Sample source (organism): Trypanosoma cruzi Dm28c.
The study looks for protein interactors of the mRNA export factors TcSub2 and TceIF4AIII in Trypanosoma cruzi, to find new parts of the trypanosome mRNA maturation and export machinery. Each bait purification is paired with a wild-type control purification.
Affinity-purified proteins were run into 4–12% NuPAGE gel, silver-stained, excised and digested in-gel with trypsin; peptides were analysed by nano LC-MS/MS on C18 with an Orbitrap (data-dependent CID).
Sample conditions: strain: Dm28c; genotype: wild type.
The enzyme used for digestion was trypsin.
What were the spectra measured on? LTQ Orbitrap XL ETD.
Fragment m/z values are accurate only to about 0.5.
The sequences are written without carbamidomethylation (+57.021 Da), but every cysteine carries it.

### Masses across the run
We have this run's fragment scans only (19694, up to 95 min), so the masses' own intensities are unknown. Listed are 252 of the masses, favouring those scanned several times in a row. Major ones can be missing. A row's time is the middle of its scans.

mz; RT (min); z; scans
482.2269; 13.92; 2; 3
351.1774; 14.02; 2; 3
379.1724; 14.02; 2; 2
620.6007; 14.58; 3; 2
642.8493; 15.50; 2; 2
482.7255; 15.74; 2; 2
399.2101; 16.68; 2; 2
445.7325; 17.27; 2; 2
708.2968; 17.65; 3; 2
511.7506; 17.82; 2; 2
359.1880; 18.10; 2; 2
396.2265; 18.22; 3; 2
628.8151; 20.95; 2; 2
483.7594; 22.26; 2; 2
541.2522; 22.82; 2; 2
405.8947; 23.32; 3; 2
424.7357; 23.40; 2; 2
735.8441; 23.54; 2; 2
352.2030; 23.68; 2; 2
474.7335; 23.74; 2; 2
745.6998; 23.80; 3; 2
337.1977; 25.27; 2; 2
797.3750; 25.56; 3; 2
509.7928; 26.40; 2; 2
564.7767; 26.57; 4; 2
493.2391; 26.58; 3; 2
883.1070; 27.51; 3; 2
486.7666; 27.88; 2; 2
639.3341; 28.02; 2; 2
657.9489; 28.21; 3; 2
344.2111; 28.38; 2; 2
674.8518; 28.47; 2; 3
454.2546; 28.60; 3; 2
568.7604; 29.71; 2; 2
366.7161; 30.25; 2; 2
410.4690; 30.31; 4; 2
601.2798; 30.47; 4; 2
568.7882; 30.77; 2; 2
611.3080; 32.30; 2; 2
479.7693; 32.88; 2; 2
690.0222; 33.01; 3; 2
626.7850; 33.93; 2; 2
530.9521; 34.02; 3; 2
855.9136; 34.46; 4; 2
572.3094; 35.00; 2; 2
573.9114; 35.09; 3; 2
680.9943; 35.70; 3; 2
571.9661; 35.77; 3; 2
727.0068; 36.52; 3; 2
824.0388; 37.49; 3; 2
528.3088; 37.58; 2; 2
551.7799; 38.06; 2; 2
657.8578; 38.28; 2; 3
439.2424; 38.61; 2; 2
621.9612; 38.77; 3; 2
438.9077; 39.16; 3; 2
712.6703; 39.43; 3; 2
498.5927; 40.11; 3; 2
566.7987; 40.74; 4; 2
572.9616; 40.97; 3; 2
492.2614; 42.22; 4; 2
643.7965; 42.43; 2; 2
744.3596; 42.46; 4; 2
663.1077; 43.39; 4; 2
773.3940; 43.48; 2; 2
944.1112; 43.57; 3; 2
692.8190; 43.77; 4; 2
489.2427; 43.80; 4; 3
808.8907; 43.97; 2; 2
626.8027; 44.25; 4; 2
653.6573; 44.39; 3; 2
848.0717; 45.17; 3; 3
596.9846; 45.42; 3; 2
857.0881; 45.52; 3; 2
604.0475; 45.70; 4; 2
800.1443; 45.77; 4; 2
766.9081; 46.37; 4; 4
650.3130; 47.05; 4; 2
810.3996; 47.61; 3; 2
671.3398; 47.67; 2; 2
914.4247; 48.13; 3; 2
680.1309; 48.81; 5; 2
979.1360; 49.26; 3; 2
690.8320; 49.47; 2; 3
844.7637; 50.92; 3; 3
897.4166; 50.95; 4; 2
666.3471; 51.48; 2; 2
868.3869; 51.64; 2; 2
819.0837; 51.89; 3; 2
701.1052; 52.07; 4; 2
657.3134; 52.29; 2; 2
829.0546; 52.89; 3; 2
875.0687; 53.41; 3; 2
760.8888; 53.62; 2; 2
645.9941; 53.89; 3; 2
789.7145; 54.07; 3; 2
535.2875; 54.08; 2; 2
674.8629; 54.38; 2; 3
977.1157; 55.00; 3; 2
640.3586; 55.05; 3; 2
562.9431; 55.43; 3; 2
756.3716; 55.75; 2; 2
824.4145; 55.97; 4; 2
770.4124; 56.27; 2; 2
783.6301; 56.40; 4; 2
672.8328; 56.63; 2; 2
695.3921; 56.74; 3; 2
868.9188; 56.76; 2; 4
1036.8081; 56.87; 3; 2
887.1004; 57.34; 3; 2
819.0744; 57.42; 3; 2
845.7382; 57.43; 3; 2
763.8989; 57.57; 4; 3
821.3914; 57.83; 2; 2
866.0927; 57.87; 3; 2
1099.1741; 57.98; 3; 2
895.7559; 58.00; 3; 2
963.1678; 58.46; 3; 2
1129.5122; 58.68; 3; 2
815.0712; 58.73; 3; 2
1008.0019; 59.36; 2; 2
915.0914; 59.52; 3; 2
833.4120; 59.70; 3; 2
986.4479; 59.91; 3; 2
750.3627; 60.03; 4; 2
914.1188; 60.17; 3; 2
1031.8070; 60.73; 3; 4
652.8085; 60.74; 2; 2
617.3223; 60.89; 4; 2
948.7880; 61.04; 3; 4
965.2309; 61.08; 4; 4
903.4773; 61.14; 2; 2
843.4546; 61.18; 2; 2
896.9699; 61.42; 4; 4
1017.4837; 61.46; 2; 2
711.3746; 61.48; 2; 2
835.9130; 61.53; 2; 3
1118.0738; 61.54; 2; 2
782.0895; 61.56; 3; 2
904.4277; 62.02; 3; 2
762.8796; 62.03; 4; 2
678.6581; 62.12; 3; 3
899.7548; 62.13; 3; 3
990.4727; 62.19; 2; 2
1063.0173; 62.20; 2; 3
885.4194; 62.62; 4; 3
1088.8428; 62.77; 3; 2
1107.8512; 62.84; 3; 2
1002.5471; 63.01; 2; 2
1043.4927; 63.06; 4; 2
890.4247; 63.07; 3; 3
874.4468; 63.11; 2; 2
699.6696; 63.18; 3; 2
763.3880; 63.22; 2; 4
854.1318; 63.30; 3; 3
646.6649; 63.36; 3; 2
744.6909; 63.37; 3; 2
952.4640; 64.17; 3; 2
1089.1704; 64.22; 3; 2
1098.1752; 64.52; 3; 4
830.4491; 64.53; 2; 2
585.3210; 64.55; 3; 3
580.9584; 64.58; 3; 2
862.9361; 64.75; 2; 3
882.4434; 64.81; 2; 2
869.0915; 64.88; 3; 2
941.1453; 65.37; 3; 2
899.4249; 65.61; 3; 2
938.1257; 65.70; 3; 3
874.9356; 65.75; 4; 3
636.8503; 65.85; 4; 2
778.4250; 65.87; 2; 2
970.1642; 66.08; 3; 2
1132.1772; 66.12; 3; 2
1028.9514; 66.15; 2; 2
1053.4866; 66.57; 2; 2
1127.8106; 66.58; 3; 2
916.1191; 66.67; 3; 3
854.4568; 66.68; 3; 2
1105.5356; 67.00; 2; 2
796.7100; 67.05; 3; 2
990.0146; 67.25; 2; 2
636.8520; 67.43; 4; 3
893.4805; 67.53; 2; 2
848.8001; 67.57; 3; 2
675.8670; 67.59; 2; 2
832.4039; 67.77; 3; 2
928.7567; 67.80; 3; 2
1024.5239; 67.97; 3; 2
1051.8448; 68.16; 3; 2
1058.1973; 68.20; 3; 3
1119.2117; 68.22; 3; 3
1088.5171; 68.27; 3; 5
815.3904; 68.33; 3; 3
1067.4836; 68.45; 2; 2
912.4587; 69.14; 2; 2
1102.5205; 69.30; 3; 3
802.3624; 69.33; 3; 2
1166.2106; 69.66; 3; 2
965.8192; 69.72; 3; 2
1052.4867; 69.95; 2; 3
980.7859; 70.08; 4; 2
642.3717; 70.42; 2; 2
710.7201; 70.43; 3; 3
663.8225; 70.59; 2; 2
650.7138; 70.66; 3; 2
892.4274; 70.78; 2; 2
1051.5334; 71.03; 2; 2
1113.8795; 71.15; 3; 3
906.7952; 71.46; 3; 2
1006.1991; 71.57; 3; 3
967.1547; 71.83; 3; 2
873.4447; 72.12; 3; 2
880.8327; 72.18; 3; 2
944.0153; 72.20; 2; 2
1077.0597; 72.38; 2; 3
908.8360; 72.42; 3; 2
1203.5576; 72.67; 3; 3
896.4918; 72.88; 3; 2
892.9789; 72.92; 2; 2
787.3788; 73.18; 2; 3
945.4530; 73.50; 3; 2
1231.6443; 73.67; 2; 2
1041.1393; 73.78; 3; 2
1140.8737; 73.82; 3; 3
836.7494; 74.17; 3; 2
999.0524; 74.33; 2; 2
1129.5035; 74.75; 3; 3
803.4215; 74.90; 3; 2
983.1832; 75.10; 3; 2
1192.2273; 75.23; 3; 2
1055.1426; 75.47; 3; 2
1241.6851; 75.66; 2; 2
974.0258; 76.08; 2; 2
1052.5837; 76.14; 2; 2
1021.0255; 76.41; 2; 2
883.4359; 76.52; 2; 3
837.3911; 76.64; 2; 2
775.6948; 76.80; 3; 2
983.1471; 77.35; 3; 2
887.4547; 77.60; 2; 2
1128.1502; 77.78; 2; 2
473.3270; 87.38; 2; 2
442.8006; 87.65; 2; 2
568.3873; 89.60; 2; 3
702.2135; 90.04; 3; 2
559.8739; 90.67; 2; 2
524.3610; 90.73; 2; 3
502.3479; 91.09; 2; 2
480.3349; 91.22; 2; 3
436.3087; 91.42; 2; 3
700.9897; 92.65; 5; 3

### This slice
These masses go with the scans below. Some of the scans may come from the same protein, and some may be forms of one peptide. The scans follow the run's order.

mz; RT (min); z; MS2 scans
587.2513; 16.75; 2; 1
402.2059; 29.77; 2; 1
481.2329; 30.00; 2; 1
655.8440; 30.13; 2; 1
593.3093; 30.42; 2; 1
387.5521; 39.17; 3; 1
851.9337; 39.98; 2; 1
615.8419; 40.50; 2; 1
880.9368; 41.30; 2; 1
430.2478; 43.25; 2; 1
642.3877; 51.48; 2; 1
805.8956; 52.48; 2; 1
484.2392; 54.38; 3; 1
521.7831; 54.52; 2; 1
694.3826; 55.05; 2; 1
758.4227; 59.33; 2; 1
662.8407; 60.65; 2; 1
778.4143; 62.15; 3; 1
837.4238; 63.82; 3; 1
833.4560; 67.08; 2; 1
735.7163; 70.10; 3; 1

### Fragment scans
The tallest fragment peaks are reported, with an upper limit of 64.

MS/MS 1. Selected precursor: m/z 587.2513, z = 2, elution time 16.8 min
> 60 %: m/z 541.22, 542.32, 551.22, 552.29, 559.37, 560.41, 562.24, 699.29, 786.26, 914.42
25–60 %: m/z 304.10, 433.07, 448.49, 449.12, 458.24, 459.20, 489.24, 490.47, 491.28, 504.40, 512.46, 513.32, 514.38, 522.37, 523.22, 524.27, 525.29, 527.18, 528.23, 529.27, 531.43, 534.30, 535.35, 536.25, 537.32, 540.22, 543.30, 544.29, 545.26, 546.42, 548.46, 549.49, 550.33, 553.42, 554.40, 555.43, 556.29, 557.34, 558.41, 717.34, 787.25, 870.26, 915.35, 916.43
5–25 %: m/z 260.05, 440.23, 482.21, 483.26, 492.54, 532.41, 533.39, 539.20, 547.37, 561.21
Ion assignments:
  260.05 b2
  304.10 y2
  433.07 y3
  562.24 y4
  699.29 y5
  786.26 y6
  787.25 y6 iso1
  870.26 b7
  914.42 y7
  915.35 y7 iso1
Proposed peptides:
  MQQSHEEER	98%
From: Putative plectin (C3747_7g323, A0A2V2XIC8)

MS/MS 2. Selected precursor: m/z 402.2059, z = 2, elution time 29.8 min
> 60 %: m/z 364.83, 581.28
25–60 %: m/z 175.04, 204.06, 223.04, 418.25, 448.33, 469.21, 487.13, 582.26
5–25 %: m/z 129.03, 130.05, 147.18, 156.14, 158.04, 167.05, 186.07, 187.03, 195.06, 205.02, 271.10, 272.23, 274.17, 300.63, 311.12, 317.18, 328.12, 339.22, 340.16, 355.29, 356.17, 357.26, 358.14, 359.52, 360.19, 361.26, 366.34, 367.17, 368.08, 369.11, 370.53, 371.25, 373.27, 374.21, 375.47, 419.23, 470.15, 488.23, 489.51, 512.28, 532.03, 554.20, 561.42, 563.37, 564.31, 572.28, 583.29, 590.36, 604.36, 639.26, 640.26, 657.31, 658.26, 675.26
Ion assignments: -
Proposed peptides: no confident match

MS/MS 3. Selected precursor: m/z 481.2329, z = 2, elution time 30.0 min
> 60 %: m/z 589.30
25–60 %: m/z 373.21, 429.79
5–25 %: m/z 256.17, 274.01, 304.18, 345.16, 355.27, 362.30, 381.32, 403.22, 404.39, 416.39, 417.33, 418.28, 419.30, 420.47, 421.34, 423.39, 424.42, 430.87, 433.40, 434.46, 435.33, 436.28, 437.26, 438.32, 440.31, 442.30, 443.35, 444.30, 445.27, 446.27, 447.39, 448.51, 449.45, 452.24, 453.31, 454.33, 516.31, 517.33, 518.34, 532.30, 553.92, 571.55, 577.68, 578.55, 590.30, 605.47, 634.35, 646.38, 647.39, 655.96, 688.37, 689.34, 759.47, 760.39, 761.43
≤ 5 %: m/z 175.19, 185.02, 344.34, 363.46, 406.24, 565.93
Ion assignments:
  185.02 b2-H2O
  256.17 b3-H2O
  274.01 b3
  304.18 y2
  345.16 a4 or y6^2
  373.21 b4
  403.22 y3
  532.30 y4
  589.30 y5
  590.30 y5 iso1
  688.37 y6
  689.34 y6 iso1
  759.47 y7
Proposed peptides:
  DSAVGEVER	99%
From: Putative plectin (C3747_7g323, A0A2V2XIC8)

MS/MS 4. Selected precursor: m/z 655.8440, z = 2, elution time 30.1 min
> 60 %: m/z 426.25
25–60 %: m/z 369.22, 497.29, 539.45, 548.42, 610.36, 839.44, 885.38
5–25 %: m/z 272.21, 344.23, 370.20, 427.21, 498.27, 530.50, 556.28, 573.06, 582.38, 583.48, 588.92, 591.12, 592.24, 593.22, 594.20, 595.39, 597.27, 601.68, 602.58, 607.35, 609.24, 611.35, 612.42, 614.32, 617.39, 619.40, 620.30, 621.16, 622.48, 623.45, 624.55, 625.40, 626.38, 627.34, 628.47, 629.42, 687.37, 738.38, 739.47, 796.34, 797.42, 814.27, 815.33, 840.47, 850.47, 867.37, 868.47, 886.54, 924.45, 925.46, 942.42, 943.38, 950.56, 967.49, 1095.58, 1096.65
Ion assignments:
  272.21 y2
  344.23 b3
  369.22 y3
  370.20 y3 iso1
  426.25 y4
  427.21 y4 iso1
  497.29 y5
  498.27 y5 iso1
  539.45 y10-H2O^2
  548.42 y10^2
  556.28 b5-NH3
  610.36 y6
  738.38 y7
  739.47 y7 iso1
  796.34 b7-H2O
  797.42 b7-NH3
  814.27 b7
  815.33 b7 iso1
  839.44 y8
  840.47 y8 iso1
  867.37 b8-H2O
  868.47 b8-H2O iso1
  885.38 b8
  886.54 b8 iso1
  924.45 b9-H2O
  942.42 b9
  943.38 b9 iso1
  950.56 y9-NH3
  967.49 y9
  1095.58 y10
  1096.65 y10 iso1
Proposed peptides:
  SQQQTQLAGPPR	99%
From: Putative plectin (C3747_7g323, A0A2V2XIC8)

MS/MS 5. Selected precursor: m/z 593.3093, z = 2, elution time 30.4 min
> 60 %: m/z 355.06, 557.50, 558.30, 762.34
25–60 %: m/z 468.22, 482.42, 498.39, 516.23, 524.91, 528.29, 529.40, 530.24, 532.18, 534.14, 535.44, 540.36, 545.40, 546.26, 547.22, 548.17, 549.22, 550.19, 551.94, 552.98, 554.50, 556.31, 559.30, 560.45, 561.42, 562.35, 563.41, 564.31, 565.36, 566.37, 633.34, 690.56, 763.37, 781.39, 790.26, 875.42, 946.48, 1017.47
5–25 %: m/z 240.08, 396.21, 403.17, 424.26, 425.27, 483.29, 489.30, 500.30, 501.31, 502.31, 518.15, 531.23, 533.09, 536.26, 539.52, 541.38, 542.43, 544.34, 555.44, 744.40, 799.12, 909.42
Ion assignments:
  240.08 b3
  396.21 a5
  403.17 y4
  424.26 b5
  532.18 y5
  633.34 y6
  744.40 y7-H2O
  762.34 y7
  763.37 y7 iso1
  875.42 y8
  946.48 y9
  1017.47 y10
Proposed peptides:
  APAAIETEAANK	99%
From: Uncharacterized protein (TCDM_04953, V5AZY0)

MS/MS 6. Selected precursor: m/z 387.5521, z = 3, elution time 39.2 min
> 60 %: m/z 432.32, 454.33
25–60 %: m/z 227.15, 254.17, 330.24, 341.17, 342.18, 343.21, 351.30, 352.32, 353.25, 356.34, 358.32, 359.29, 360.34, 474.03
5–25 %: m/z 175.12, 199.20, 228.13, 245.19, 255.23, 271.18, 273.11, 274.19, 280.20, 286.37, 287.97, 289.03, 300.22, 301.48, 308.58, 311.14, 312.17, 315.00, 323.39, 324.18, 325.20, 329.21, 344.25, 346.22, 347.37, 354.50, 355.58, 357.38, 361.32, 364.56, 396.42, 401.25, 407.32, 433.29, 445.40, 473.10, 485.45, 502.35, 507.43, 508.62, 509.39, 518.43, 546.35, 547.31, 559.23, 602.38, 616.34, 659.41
Ion assignments:
  254.17 b2
  280.20 b5^2
  330.24 y7^2
  356.34 b7-H2O^2
  401.25 b3
  432.32 y4
  433.29 y4 iso1
  454.33 y9^2
  502.35 b4
  559.23 b5
  602.38 y6
  616.34 b6
  659.41 y7
Proposed peptides:
  RPFTGGLGLDK	99%
From: Dihydrolipoyl dehydrogenase (LPD, P90597)

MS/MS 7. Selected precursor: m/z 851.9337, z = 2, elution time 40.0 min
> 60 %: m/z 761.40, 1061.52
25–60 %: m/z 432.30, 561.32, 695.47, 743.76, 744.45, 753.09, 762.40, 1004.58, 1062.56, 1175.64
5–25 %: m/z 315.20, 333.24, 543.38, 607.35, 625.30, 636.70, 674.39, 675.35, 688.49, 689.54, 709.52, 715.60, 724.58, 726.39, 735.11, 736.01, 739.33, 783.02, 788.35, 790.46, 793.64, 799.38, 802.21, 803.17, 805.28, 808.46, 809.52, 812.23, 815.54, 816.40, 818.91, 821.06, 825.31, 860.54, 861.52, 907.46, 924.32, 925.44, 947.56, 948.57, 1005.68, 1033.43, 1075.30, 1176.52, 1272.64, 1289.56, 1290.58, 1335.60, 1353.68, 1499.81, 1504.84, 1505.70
Ion assignments:
  315.20 y3-H2O
  333.24 y3
  432.30 y4
  561.32 y5
  625.30 b7-NH3
  674.39 y6
  675.35 y6 iso1
  724.58 y15^2
  739.33 b9-NH3
  753.09 y16^2
  761.40 y7
  762.40 y7 iso1
  815.54 a10
  860.54 y8
  861.52 y8 iso1
  947.56 y9
  948.57 y9 iso1
  1004.58 y10
  1005.68 y10 iso1
  1061.52 y11
  1062.56 y11 iso1
  1175.64 y12
  1176.52 y12 iso1
  1272.64 y13-NH3
  1289.56 y13
  1290.58 y13 iso1
  1353.68 b15-NH3
  1499.81 b16
  1504.84 y16
  1505.70 y16 iso1
Proposed peptides:
  VVGGTNNGGSVSLEVEGK	99%
From: a variant or close relative of Dihydrolipoyl dehydrogenase (LPD, P90597)

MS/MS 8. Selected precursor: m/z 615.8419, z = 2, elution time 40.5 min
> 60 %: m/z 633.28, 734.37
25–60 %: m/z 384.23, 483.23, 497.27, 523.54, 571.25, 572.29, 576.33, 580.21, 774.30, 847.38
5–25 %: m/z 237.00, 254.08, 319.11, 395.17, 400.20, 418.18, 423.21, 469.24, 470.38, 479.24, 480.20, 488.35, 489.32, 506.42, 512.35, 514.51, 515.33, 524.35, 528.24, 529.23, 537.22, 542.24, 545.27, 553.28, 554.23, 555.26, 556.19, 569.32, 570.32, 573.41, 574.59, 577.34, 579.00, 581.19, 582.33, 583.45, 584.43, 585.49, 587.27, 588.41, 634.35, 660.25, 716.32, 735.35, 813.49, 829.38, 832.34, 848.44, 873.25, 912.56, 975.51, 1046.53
Ion assignments:
  319.11 y3
  384.23 b4
  400.20 y4-H2O
  418.18 y4
  469.24 a5
  479.24 b5-H2O
  488.35 y10^2
  489.32 y5
  497.27 b5
  571.25 y12-H2O^2
  576.33 y6
  577.34 y6 iso1
  580.21 y12^2 or b6-H2O
  633.28 y7
  634.35 y7 iso1
  716.32 y8-H2O
  734.37 y8
  735.35 y8 iso1
  813.49 b9
  829.38 y9-H2O
  847.38 y9
  848.44 y9 iso1
  912.56 b10
  975.51 y10
  1046.53 y11
Proposed peptides:
  ALAQLTGSAVGSR	99%
From: Acetylornithine deacetylase (TCDM_08179, V5D8Q5)

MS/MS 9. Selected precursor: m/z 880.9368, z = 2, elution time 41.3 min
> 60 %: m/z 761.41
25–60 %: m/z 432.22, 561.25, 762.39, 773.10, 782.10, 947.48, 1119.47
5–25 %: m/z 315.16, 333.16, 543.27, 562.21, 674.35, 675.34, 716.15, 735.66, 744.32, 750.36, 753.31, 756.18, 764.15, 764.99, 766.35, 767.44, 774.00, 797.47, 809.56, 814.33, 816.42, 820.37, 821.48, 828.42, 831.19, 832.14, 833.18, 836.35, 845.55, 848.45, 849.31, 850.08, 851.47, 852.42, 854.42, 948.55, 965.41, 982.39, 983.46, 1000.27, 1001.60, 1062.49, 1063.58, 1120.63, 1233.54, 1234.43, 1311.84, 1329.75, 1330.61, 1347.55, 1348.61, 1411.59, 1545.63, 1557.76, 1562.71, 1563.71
Ion assignments:
  315.16 y3-H2O
  333.16 y3
  432.22 y4
  543.27 y5-H2O
  561.25 y5
  562.21 y5 iso1
  674.35 y6
  675.34 y6 iso1
  753.31 y15^2
  761.41 y7
  762.39 y7 iso1
  773.10 y16-H2O^2
  782.10 y16^2
  814.33 b9
  947.48 y9
  948.55 y9 iso1
  982.39 b11-H2O
  1062.49 y10
  1063.58 y10 iso1
  1119.47 y11
  1120.63 y11 iso1
  1233.54 y12
  1234.43 y12 iso1
  1330.61 y13-NH3
  1347.55 y13
  1348.61 y13 iso1
  1411.59 b15-NH3
  1545.63 y16-NH3
  1557.76 b16
  1562.71 y16
  1563.71 y16 iso1
Proposed peptides:
  VVGGTNNGDSVSLEVEGK	99%
From: Dihydrolipoyl dehydrogenase (LPD, P90597)

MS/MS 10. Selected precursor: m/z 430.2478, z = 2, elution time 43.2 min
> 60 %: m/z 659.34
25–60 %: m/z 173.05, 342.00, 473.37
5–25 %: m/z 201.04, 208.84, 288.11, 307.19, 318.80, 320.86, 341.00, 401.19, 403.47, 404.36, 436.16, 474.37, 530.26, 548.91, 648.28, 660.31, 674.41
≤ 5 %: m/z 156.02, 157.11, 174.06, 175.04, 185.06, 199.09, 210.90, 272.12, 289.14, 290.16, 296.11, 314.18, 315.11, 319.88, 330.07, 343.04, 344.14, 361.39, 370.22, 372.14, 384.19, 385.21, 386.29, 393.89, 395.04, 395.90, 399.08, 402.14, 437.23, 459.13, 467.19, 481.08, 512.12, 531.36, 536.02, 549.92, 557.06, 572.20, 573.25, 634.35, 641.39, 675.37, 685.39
Ion assignments:
  173.05 a2
  175.04 y1
  201.04 b2
  288.11 y2
  330.07 b3
  384.19 y3-NH3
  401.19 y3
  402.14 y3 iso1
  459.13 b4
  530.26 y4
  531.36 y4 iso1
  572.20 b5
  659.34 y5
  660.31 y5 iso1
  685.39 b6
Proposed peptides:
  SIEEIIR	75%
  LSEEILR	10%
Different peptides fit this precursor.

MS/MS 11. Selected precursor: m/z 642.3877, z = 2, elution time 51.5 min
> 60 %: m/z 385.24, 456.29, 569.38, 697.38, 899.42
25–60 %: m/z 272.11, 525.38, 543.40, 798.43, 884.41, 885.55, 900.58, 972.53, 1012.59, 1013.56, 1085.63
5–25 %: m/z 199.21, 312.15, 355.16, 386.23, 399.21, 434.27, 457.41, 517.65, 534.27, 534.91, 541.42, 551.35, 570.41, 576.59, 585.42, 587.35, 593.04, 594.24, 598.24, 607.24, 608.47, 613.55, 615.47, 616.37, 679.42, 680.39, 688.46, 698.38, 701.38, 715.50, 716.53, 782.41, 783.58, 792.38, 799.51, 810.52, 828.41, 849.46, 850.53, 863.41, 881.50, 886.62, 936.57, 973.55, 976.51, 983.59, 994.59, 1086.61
Ion assignments:
  199.21 b2
  272.11 y2
  312.15 b3
  385.24 y3
  386.23 y3 iso1
  399.21 b4
  456.29 y4
  457.41 y4 iso1
  543.40 y11^2
  551.35 y5-H2O
  569.38 y5
  570.41 y5 iso1
  587.35 b6
  593.04 y12^2
  679.42 y7-H2O
  697.38 y7
  698.38 y7 iso1
  715.50 b8
  716.53 b8 iso1
  798.43 y8
  799.51 y8 iso1
  810.52 b9-H2O
  828.41 b9
  881.50 b10-H2O
  885.55 y9
  886.62 y9 iso1
  899.42 b10
  900.58 b10 iso1
  972.53 y10
  973.55 y10 iso1
  994.59 b11-H2O
  1012.59 b11
  1013.56 b11 iso1
  1085.63 y11
  1086.61 y11 iso1
Proposed peptides:
  VVLSSTGALALPR	99%
From: Dihydrolipoyl dehydrogenase (LPD, P90597)

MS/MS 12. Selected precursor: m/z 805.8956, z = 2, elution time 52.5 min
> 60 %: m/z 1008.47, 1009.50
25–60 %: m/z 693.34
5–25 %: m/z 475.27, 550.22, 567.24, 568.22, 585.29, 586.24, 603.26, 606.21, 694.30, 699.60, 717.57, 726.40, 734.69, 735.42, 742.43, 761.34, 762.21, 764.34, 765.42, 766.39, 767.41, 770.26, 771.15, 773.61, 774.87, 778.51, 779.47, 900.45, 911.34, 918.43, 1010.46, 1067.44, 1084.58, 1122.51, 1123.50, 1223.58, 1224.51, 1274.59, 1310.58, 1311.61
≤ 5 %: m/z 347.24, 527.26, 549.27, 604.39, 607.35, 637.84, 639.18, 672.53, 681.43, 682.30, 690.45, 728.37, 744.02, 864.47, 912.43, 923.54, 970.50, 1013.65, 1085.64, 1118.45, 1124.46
Ion assignments:
  347.24 y3
  475.27 y5
  585.29 b7-H2O
  603.26 b7
  604.39 b7 iso1
  606.21 y6
  607.35 y6 iso1
  682.30 b8-H2O
  693.34 y7
  694.30 y7 iso1
  764.34 y8
  765.42 y8 iso1
  770.26 y16^2
  900.45 b10-H2O
  911.34 y9
  912.43 y9 iso1
  918.43 b10
  1008.47 y10
  1009.50 y10 iso1
  1118.45 b12-H2O
  1122.51 y11
  1123.50 y11 iso1
  1223.58 y12
  1310.58 y13
Proposed peptides:
  AAASSTNPFASMGALSK	99%
From: Putative plectin (C3747_7g323, A0A2V2XIC8)

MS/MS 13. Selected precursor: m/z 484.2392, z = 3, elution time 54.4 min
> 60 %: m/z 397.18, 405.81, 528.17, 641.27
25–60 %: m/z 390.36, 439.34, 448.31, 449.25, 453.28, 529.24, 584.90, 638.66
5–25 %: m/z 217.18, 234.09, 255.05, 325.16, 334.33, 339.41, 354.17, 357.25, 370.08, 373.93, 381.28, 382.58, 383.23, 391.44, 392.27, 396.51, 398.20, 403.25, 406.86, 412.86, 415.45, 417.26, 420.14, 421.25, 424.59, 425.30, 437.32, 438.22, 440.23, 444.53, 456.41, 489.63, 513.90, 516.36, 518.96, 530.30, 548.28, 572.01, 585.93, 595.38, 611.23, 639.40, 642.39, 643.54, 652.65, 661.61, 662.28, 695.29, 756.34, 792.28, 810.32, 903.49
Ion assignments: -
Proposed peptides: no peptide assigned

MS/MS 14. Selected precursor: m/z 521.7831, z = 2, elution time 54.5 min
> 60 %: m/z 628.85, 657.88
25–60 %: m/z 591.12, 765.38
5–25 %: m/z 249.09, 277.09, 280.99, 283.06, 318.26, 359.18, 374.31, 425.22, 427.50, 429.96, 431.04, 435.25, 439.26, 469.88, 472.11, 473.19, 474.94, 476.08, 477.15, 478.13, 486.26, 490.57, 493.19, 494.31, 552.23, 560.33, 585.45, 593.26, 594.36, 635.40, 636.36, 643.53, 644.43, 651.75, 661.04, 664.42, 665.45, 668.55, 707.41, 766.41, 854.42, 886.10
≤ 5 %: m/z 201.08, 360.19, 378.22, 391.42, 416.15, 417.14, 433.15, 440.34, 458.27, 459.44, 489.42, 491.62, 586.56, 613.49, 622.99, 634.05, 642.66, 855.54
Ion assignments: -
Proposed peptides: none found

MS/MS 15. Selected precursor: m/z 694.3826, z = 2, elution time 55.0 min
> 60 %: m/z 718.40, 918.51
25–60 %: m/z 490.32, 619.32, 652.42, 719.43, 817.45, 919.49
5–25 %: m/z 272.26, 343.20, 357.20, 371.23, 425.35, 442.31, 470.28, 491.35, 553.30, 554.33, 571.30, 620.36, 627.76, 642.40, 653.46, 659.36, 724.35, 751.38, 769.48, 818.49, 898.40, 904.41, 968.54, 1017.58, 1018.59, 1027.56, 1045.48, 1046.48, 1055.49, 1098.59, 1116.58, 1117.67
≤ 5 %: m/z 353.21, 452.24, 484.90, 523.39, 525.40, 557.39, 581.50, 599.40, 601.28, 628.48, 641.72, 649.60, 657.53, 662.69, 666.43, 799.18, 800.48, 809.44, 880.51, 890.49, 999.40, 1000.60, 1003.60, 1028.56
Ion assignments:
  272.26 y2
  343.20 y3
  353.21 b4-H2O
  371.23 b4
  442.31 a5
  452.24 b5-H2O
  470.28 b5
  490.32 y4
  491.35 y4 iso1
  553.30 b6-H2O
  554.33 b6-H2O iso1
  571.30 b6
  601.28 y5-H2O
  619.32 y5
  620.36 y5 iso1
  642.40 a7
  652.42 b7-H2O
  653.46 b7-H2O iso1
  718.40 y6
  719.43 y6 iso1
  751.38 b8-H2O
  769.48 b8
  800.48 y7-NH3
  817.45 y7
  818.49 y7 iso1
  880.51 b9-H2O
  898.40 b9
  918.51 y8
  919.49 y8 iso1
  1000.60 y9-NH3
  1017.58 y9
  1018.59 y9 iso1
  1027.56 b10-H2O
  1028.56 b10-H2O iso1
  1045.48 b10
  1046.48 b10 iso1
  1098.59 b11-H2O
  1116.58 b11
  1117.67 b11 iso1
Proposed peptides:
  LGAEVTVVEFAPR	99%
From: a variant or close relative of Dihydrolipoyl dehydrogenase (LPD, P90597)

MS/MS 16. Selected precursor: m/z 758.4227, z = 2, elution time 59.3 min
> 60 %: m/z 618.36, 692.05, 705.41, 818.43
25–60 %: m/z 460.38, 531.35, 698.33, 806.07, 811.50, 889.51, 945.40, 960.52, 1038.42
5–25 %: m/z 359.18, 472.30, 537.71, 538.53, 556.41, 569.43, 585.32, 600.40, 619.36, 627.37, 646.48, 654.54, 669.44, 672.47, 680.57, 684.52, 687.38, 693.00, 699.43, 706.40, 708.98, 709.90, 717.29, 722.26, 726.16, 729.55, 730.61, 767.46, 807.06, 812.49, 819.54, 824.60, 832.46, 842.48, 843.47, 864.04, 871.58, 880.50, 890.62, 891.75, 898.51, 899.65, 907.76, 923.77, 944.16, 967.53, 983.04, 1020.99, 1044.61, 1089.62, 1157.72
Ion assignments:
  359.18 y3
  460.38 y4
  531.35 y5
  556.41 b5
  600.40 y6-H2O
  618.36 y6
  619.36 y6 iso1
  627.37 b6
  687.38 y7-H2O
  698.33 b7
  699.43 b7 iso1
  705.41 y7
  706.40 y7 iso1
  811.50 b8
  812.49 b8 iso1
  818.43 y8
  819.54 y8 iso1
  880.50 b9-H2O
  889.51 y9
  890.62 y9 iso1
  898.51 b9
  899.65 b9 iso1
  960.52 y10
  967.53 b10-H2O
  1089.62 y11
  1157.72 b12
Proposed peptides:
  LAELEAALSSATLAR	99%
From: Putative plectin (C3747_7g323, A0A2V2XIC8)

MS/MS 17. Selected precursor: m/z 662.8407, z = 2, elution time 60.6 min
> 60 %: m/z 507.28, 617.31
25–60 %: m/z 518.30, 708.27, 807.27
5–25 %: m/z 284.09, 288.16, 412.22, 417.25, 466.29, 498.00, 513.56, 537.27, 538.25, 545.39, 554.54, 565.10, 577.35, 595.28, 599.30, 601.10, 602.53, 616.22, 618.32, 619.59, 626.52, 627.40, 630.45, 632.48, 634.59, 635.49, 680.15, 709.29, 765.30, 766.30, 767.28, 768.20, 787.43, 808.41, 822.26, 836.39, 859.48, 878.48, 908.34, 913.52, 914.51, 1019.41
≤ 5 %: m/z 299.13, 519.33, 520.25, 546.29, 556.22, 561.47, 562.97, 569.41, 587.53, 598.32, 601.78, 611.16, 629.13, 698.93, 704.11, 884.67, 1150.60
Ion assignments:
  284.09 a3
  288.16 y2
  417.25 y3
  507.28 y9^2
  518.30 y4
  519.33 y4 iso1
  595.28 b6
  599.30 y5-H2O
  617.31 y5
  618.32 y5 iso1
  708.27 b7
  709.29 b7 iso1
  787.43 y7
  807.27 b8
  808.41 b8 iso1
  908.34 b9
  1019.41 b10-H2O
  1150.60 b11
Proposed peptides:
  [Gln->pyro-Glu]-QAEPEGLVTELR	99%
From: Putative plectin (C3747_7g323, A0A2V2XIC8)

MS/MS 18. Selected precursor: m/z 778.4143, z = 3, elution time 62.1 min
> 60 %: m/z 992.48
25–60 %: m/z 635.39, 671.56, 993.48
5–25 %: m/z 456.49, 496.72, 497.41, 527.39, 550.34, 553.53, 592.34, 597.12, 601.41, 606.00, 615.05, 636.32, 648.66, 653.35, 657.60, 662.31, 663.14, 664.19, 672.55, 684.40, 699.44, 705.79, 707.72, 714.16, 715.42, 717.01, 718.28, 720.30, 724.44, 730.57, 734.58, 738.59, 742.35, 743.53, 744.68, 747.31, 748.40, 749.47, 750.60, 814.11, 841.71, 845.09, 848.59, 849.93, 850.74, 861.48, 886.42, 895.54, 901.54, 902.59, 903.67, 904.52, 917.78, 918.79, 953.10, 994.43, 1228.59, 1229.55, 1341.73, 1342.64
Ion assignments:
  496.72 y8^2
  527.39 b5
  550.34 b11^2
  553.53 y9^2
  606.00 b12-H2O^2
  615.05 b12^2
  635.39 y5
  636.32 y5 iso1
  662.31 b13-H2O^2
  671.56 b13^2
  717.01 y12^2
  720.30 b14^2
  748.40 y6
  749.47 y6 iso1
  849.93 b16^2
  895.54 y7
  901.54 b9
  992.48 y8
  993.48 y8 iso1
  1228.59 b12
  1229.55 b12 iso1
  1341.73 b13
  1342.64 b13 iso1
Proposed peptides:
  KTIIATGSEPTELPFLPFDEK	90%
From: Dihydrolipoyl dehydrogenase (LPD, P90597)

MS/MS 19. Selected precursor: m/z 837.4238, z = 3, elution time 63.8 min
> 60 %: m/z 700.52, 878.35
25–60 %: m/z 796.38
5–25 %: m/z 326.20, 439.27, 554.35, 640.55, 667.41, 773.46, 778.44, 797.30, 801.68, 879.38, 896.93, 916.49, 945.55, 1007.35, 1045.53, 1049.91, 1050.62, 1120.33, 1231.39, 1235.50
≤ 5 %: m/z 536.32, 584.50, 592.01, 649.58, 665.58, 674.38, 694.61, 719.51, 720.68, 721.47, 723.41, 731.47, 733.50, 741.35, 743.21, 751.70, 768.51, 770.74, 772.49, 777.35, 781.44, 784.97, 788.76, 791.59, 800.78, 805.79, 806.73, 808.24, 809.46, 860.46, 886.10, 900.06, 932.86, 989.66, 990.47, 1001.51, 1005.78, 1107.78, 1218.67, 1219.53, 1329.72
Ion assignments: -
Proposed peptides: unassigned

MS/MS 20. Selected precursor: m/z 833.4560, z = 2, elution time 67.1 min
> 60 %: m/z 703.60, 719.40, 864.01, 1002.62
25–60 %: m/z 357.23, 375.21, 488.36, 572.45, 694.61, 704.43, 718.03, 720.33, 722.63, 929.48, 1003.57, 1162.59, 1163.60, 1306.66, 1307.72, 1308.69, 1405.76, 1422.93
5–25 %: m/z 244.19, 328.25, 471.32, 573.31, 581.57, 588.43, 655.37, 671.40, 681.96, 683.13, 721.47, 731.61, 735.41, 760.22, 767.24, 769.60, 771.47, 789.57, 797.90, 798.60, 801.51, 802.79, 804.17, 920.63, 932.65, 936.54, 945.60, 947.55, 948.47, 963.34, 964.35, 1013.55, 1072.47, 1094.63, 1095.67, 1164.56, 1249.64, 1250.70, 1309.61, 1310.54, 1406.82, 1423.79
Ion assignments:
  244.19 y2
  357.23 y3
  471.32 y4
  572.45 y5
  573.31 y5 iso1
  703.60 y13^2
  719.40 y6
  720.33 y6 iso1
  760.22 y14^2
  929.48 b9-H2O
  945.60 y8
  947.55 b9
  948.47 b9 iso1
  1002.62 y9
  1003.57 y9 iso1
  1094.63 b10
  1095.67 b10 iso1
  1162.59 y10
  1163.60 y10 iso1
  1249.64 y11
  1306.66 y12
  1307.72 y12 iso1
  1405.76 y13
  1406.82 y13 iso1
Proposed peptides:
  FLVGSCGLLFTNLPK	99%
From: Ribosome assembly factor mrt4 (C3747_33g238, A0A2V2X1L5)

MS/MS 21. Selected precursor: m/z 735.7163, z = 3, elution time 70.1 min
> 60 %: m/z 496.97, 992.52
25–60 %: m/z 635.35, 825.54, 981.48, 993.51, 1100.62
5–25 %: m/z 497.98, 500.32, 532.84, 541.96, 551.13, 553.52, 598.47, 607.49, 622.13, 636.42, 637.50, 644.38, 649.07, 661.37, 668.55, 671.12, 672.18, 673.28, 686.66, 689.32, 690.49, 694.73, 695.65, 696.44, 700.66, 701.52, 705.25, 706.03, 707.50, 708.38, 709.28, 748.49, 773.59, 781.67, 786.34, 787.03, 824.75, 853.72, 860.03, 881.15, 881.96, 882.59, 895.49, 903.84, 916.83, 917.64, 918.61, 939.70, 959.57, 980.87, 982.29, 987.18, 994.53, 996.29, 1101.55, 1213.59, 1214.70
Against scan 18, this peptide measures about 128.09 Da lighter. Shared peaks include that scan's y5, y6, y7, y8, y8^2 and y9^2. Moved by the same mass, divided by the ion's charge: that scan's b12 to 1100.62 (b11 here), b13 to 1213.59 (b12 here), b13^2 to 607.49 (b12^2 here).
Ion assignments:
  496.97 y8^2
  500.32 b5
  541.96 b11-H2O^2
  553.52 y9^2
  598.47 b12-H2O^2
  607.49 b12^2
  635.35 y5
  636.42 y5 iso1
  644.38 b7
  668.55 y11^2
  748.49 y6
  781.67 y13^2
  853.72 y15^2
  895.49 y7
  939.70 y17^2
  992.52 y8
  993.51 y8 iso1
  996.29 y18^2
  1100.62 b11
  1101.55 b11 iso1
  1213.59 b12
  1214.70 b12 iso1
Proposed peptides:
  TIIATGSEPTELPFLPFDEK	99%
From: Dihydrolipoyl dehydrogenase (LPD, P90597)

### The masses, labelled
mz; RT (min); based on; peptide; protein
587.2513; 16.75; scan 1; MQQSHEEER; Putative plectin (A0A2V2XIC8)
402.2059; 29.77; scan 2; unassigned; -
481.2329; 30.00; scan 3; DSAVGEVER; Putative plectin (A0A2V2XIC8)
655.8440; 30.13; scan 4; SQQQTQLAGPPR; Putative plectin (A0A2V2XIC8)
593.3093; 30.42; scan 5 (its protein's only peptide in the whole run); APAAIETEAANK; Uncharacterized protein (V5AZY0) (rests on one peptide)
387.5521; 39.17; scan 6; RPFTGGLGLDK; LPD
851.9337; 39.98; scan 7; VVGGTNNGGSVSLEVEGK; a variant or close relative of LPD
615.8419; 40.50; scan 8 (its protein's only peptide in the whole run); ALAQLTGSAVGSR; Acetylornithine deacetylase (V5D8Q5) (rests on one peptide)
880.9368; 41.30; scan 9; VVGGTNNGDSVSLEVEGK; LPD
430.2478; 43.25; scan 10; SIEEIIR (uncertain); -
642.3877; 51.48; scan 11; VVLSSTGALALPR; LPD
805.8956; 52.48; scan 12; AAASSTNPFASMGALSK; Putative plectin (A0A2V2XIC8)
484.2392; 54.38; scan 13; unassigned; -
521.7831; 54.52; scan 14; unassigned; -
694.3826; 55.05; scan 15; LGAEVTVVEFAPR; a variant or close relative of LPD
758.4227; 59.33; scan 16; LAELEAALSSATLAR; Putative plectin (A0A2V2XIC8)
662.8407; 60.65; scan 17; [Gln->pyro-Glu]-QAEPEGLVTELR; Putative plectin (A0A2V2XIC8)
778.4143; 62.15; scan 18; KTIIATGSEPTELPFLPFDEK; LPD
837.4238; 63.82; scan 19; unassigned; -
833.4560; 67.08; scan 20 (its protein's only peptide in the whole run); FLVGSCGLLFTNLPK; Ribosome assembly factor mrt4 (A0A2V2X1L5) (rests on one peptide)
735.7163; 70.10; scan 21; TIIATGSEPTELPFLPFDEK; LPD

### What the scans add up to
- Scans 1, 3, 4, 12, 16 and 17: 6 peptides of Putative plectin (C3747_7g323, A0A2V2XIC8). These scans cover residues 26-37, 40-63, 96-104, 120-131 and 133-149 of its 5667 residues.
- Scans 6, 7, 9, 11, 15, 18 and 21: 7 peptides of Dihydrolipoyl dehydrogenase (LPD, P90597) or of its close relatives.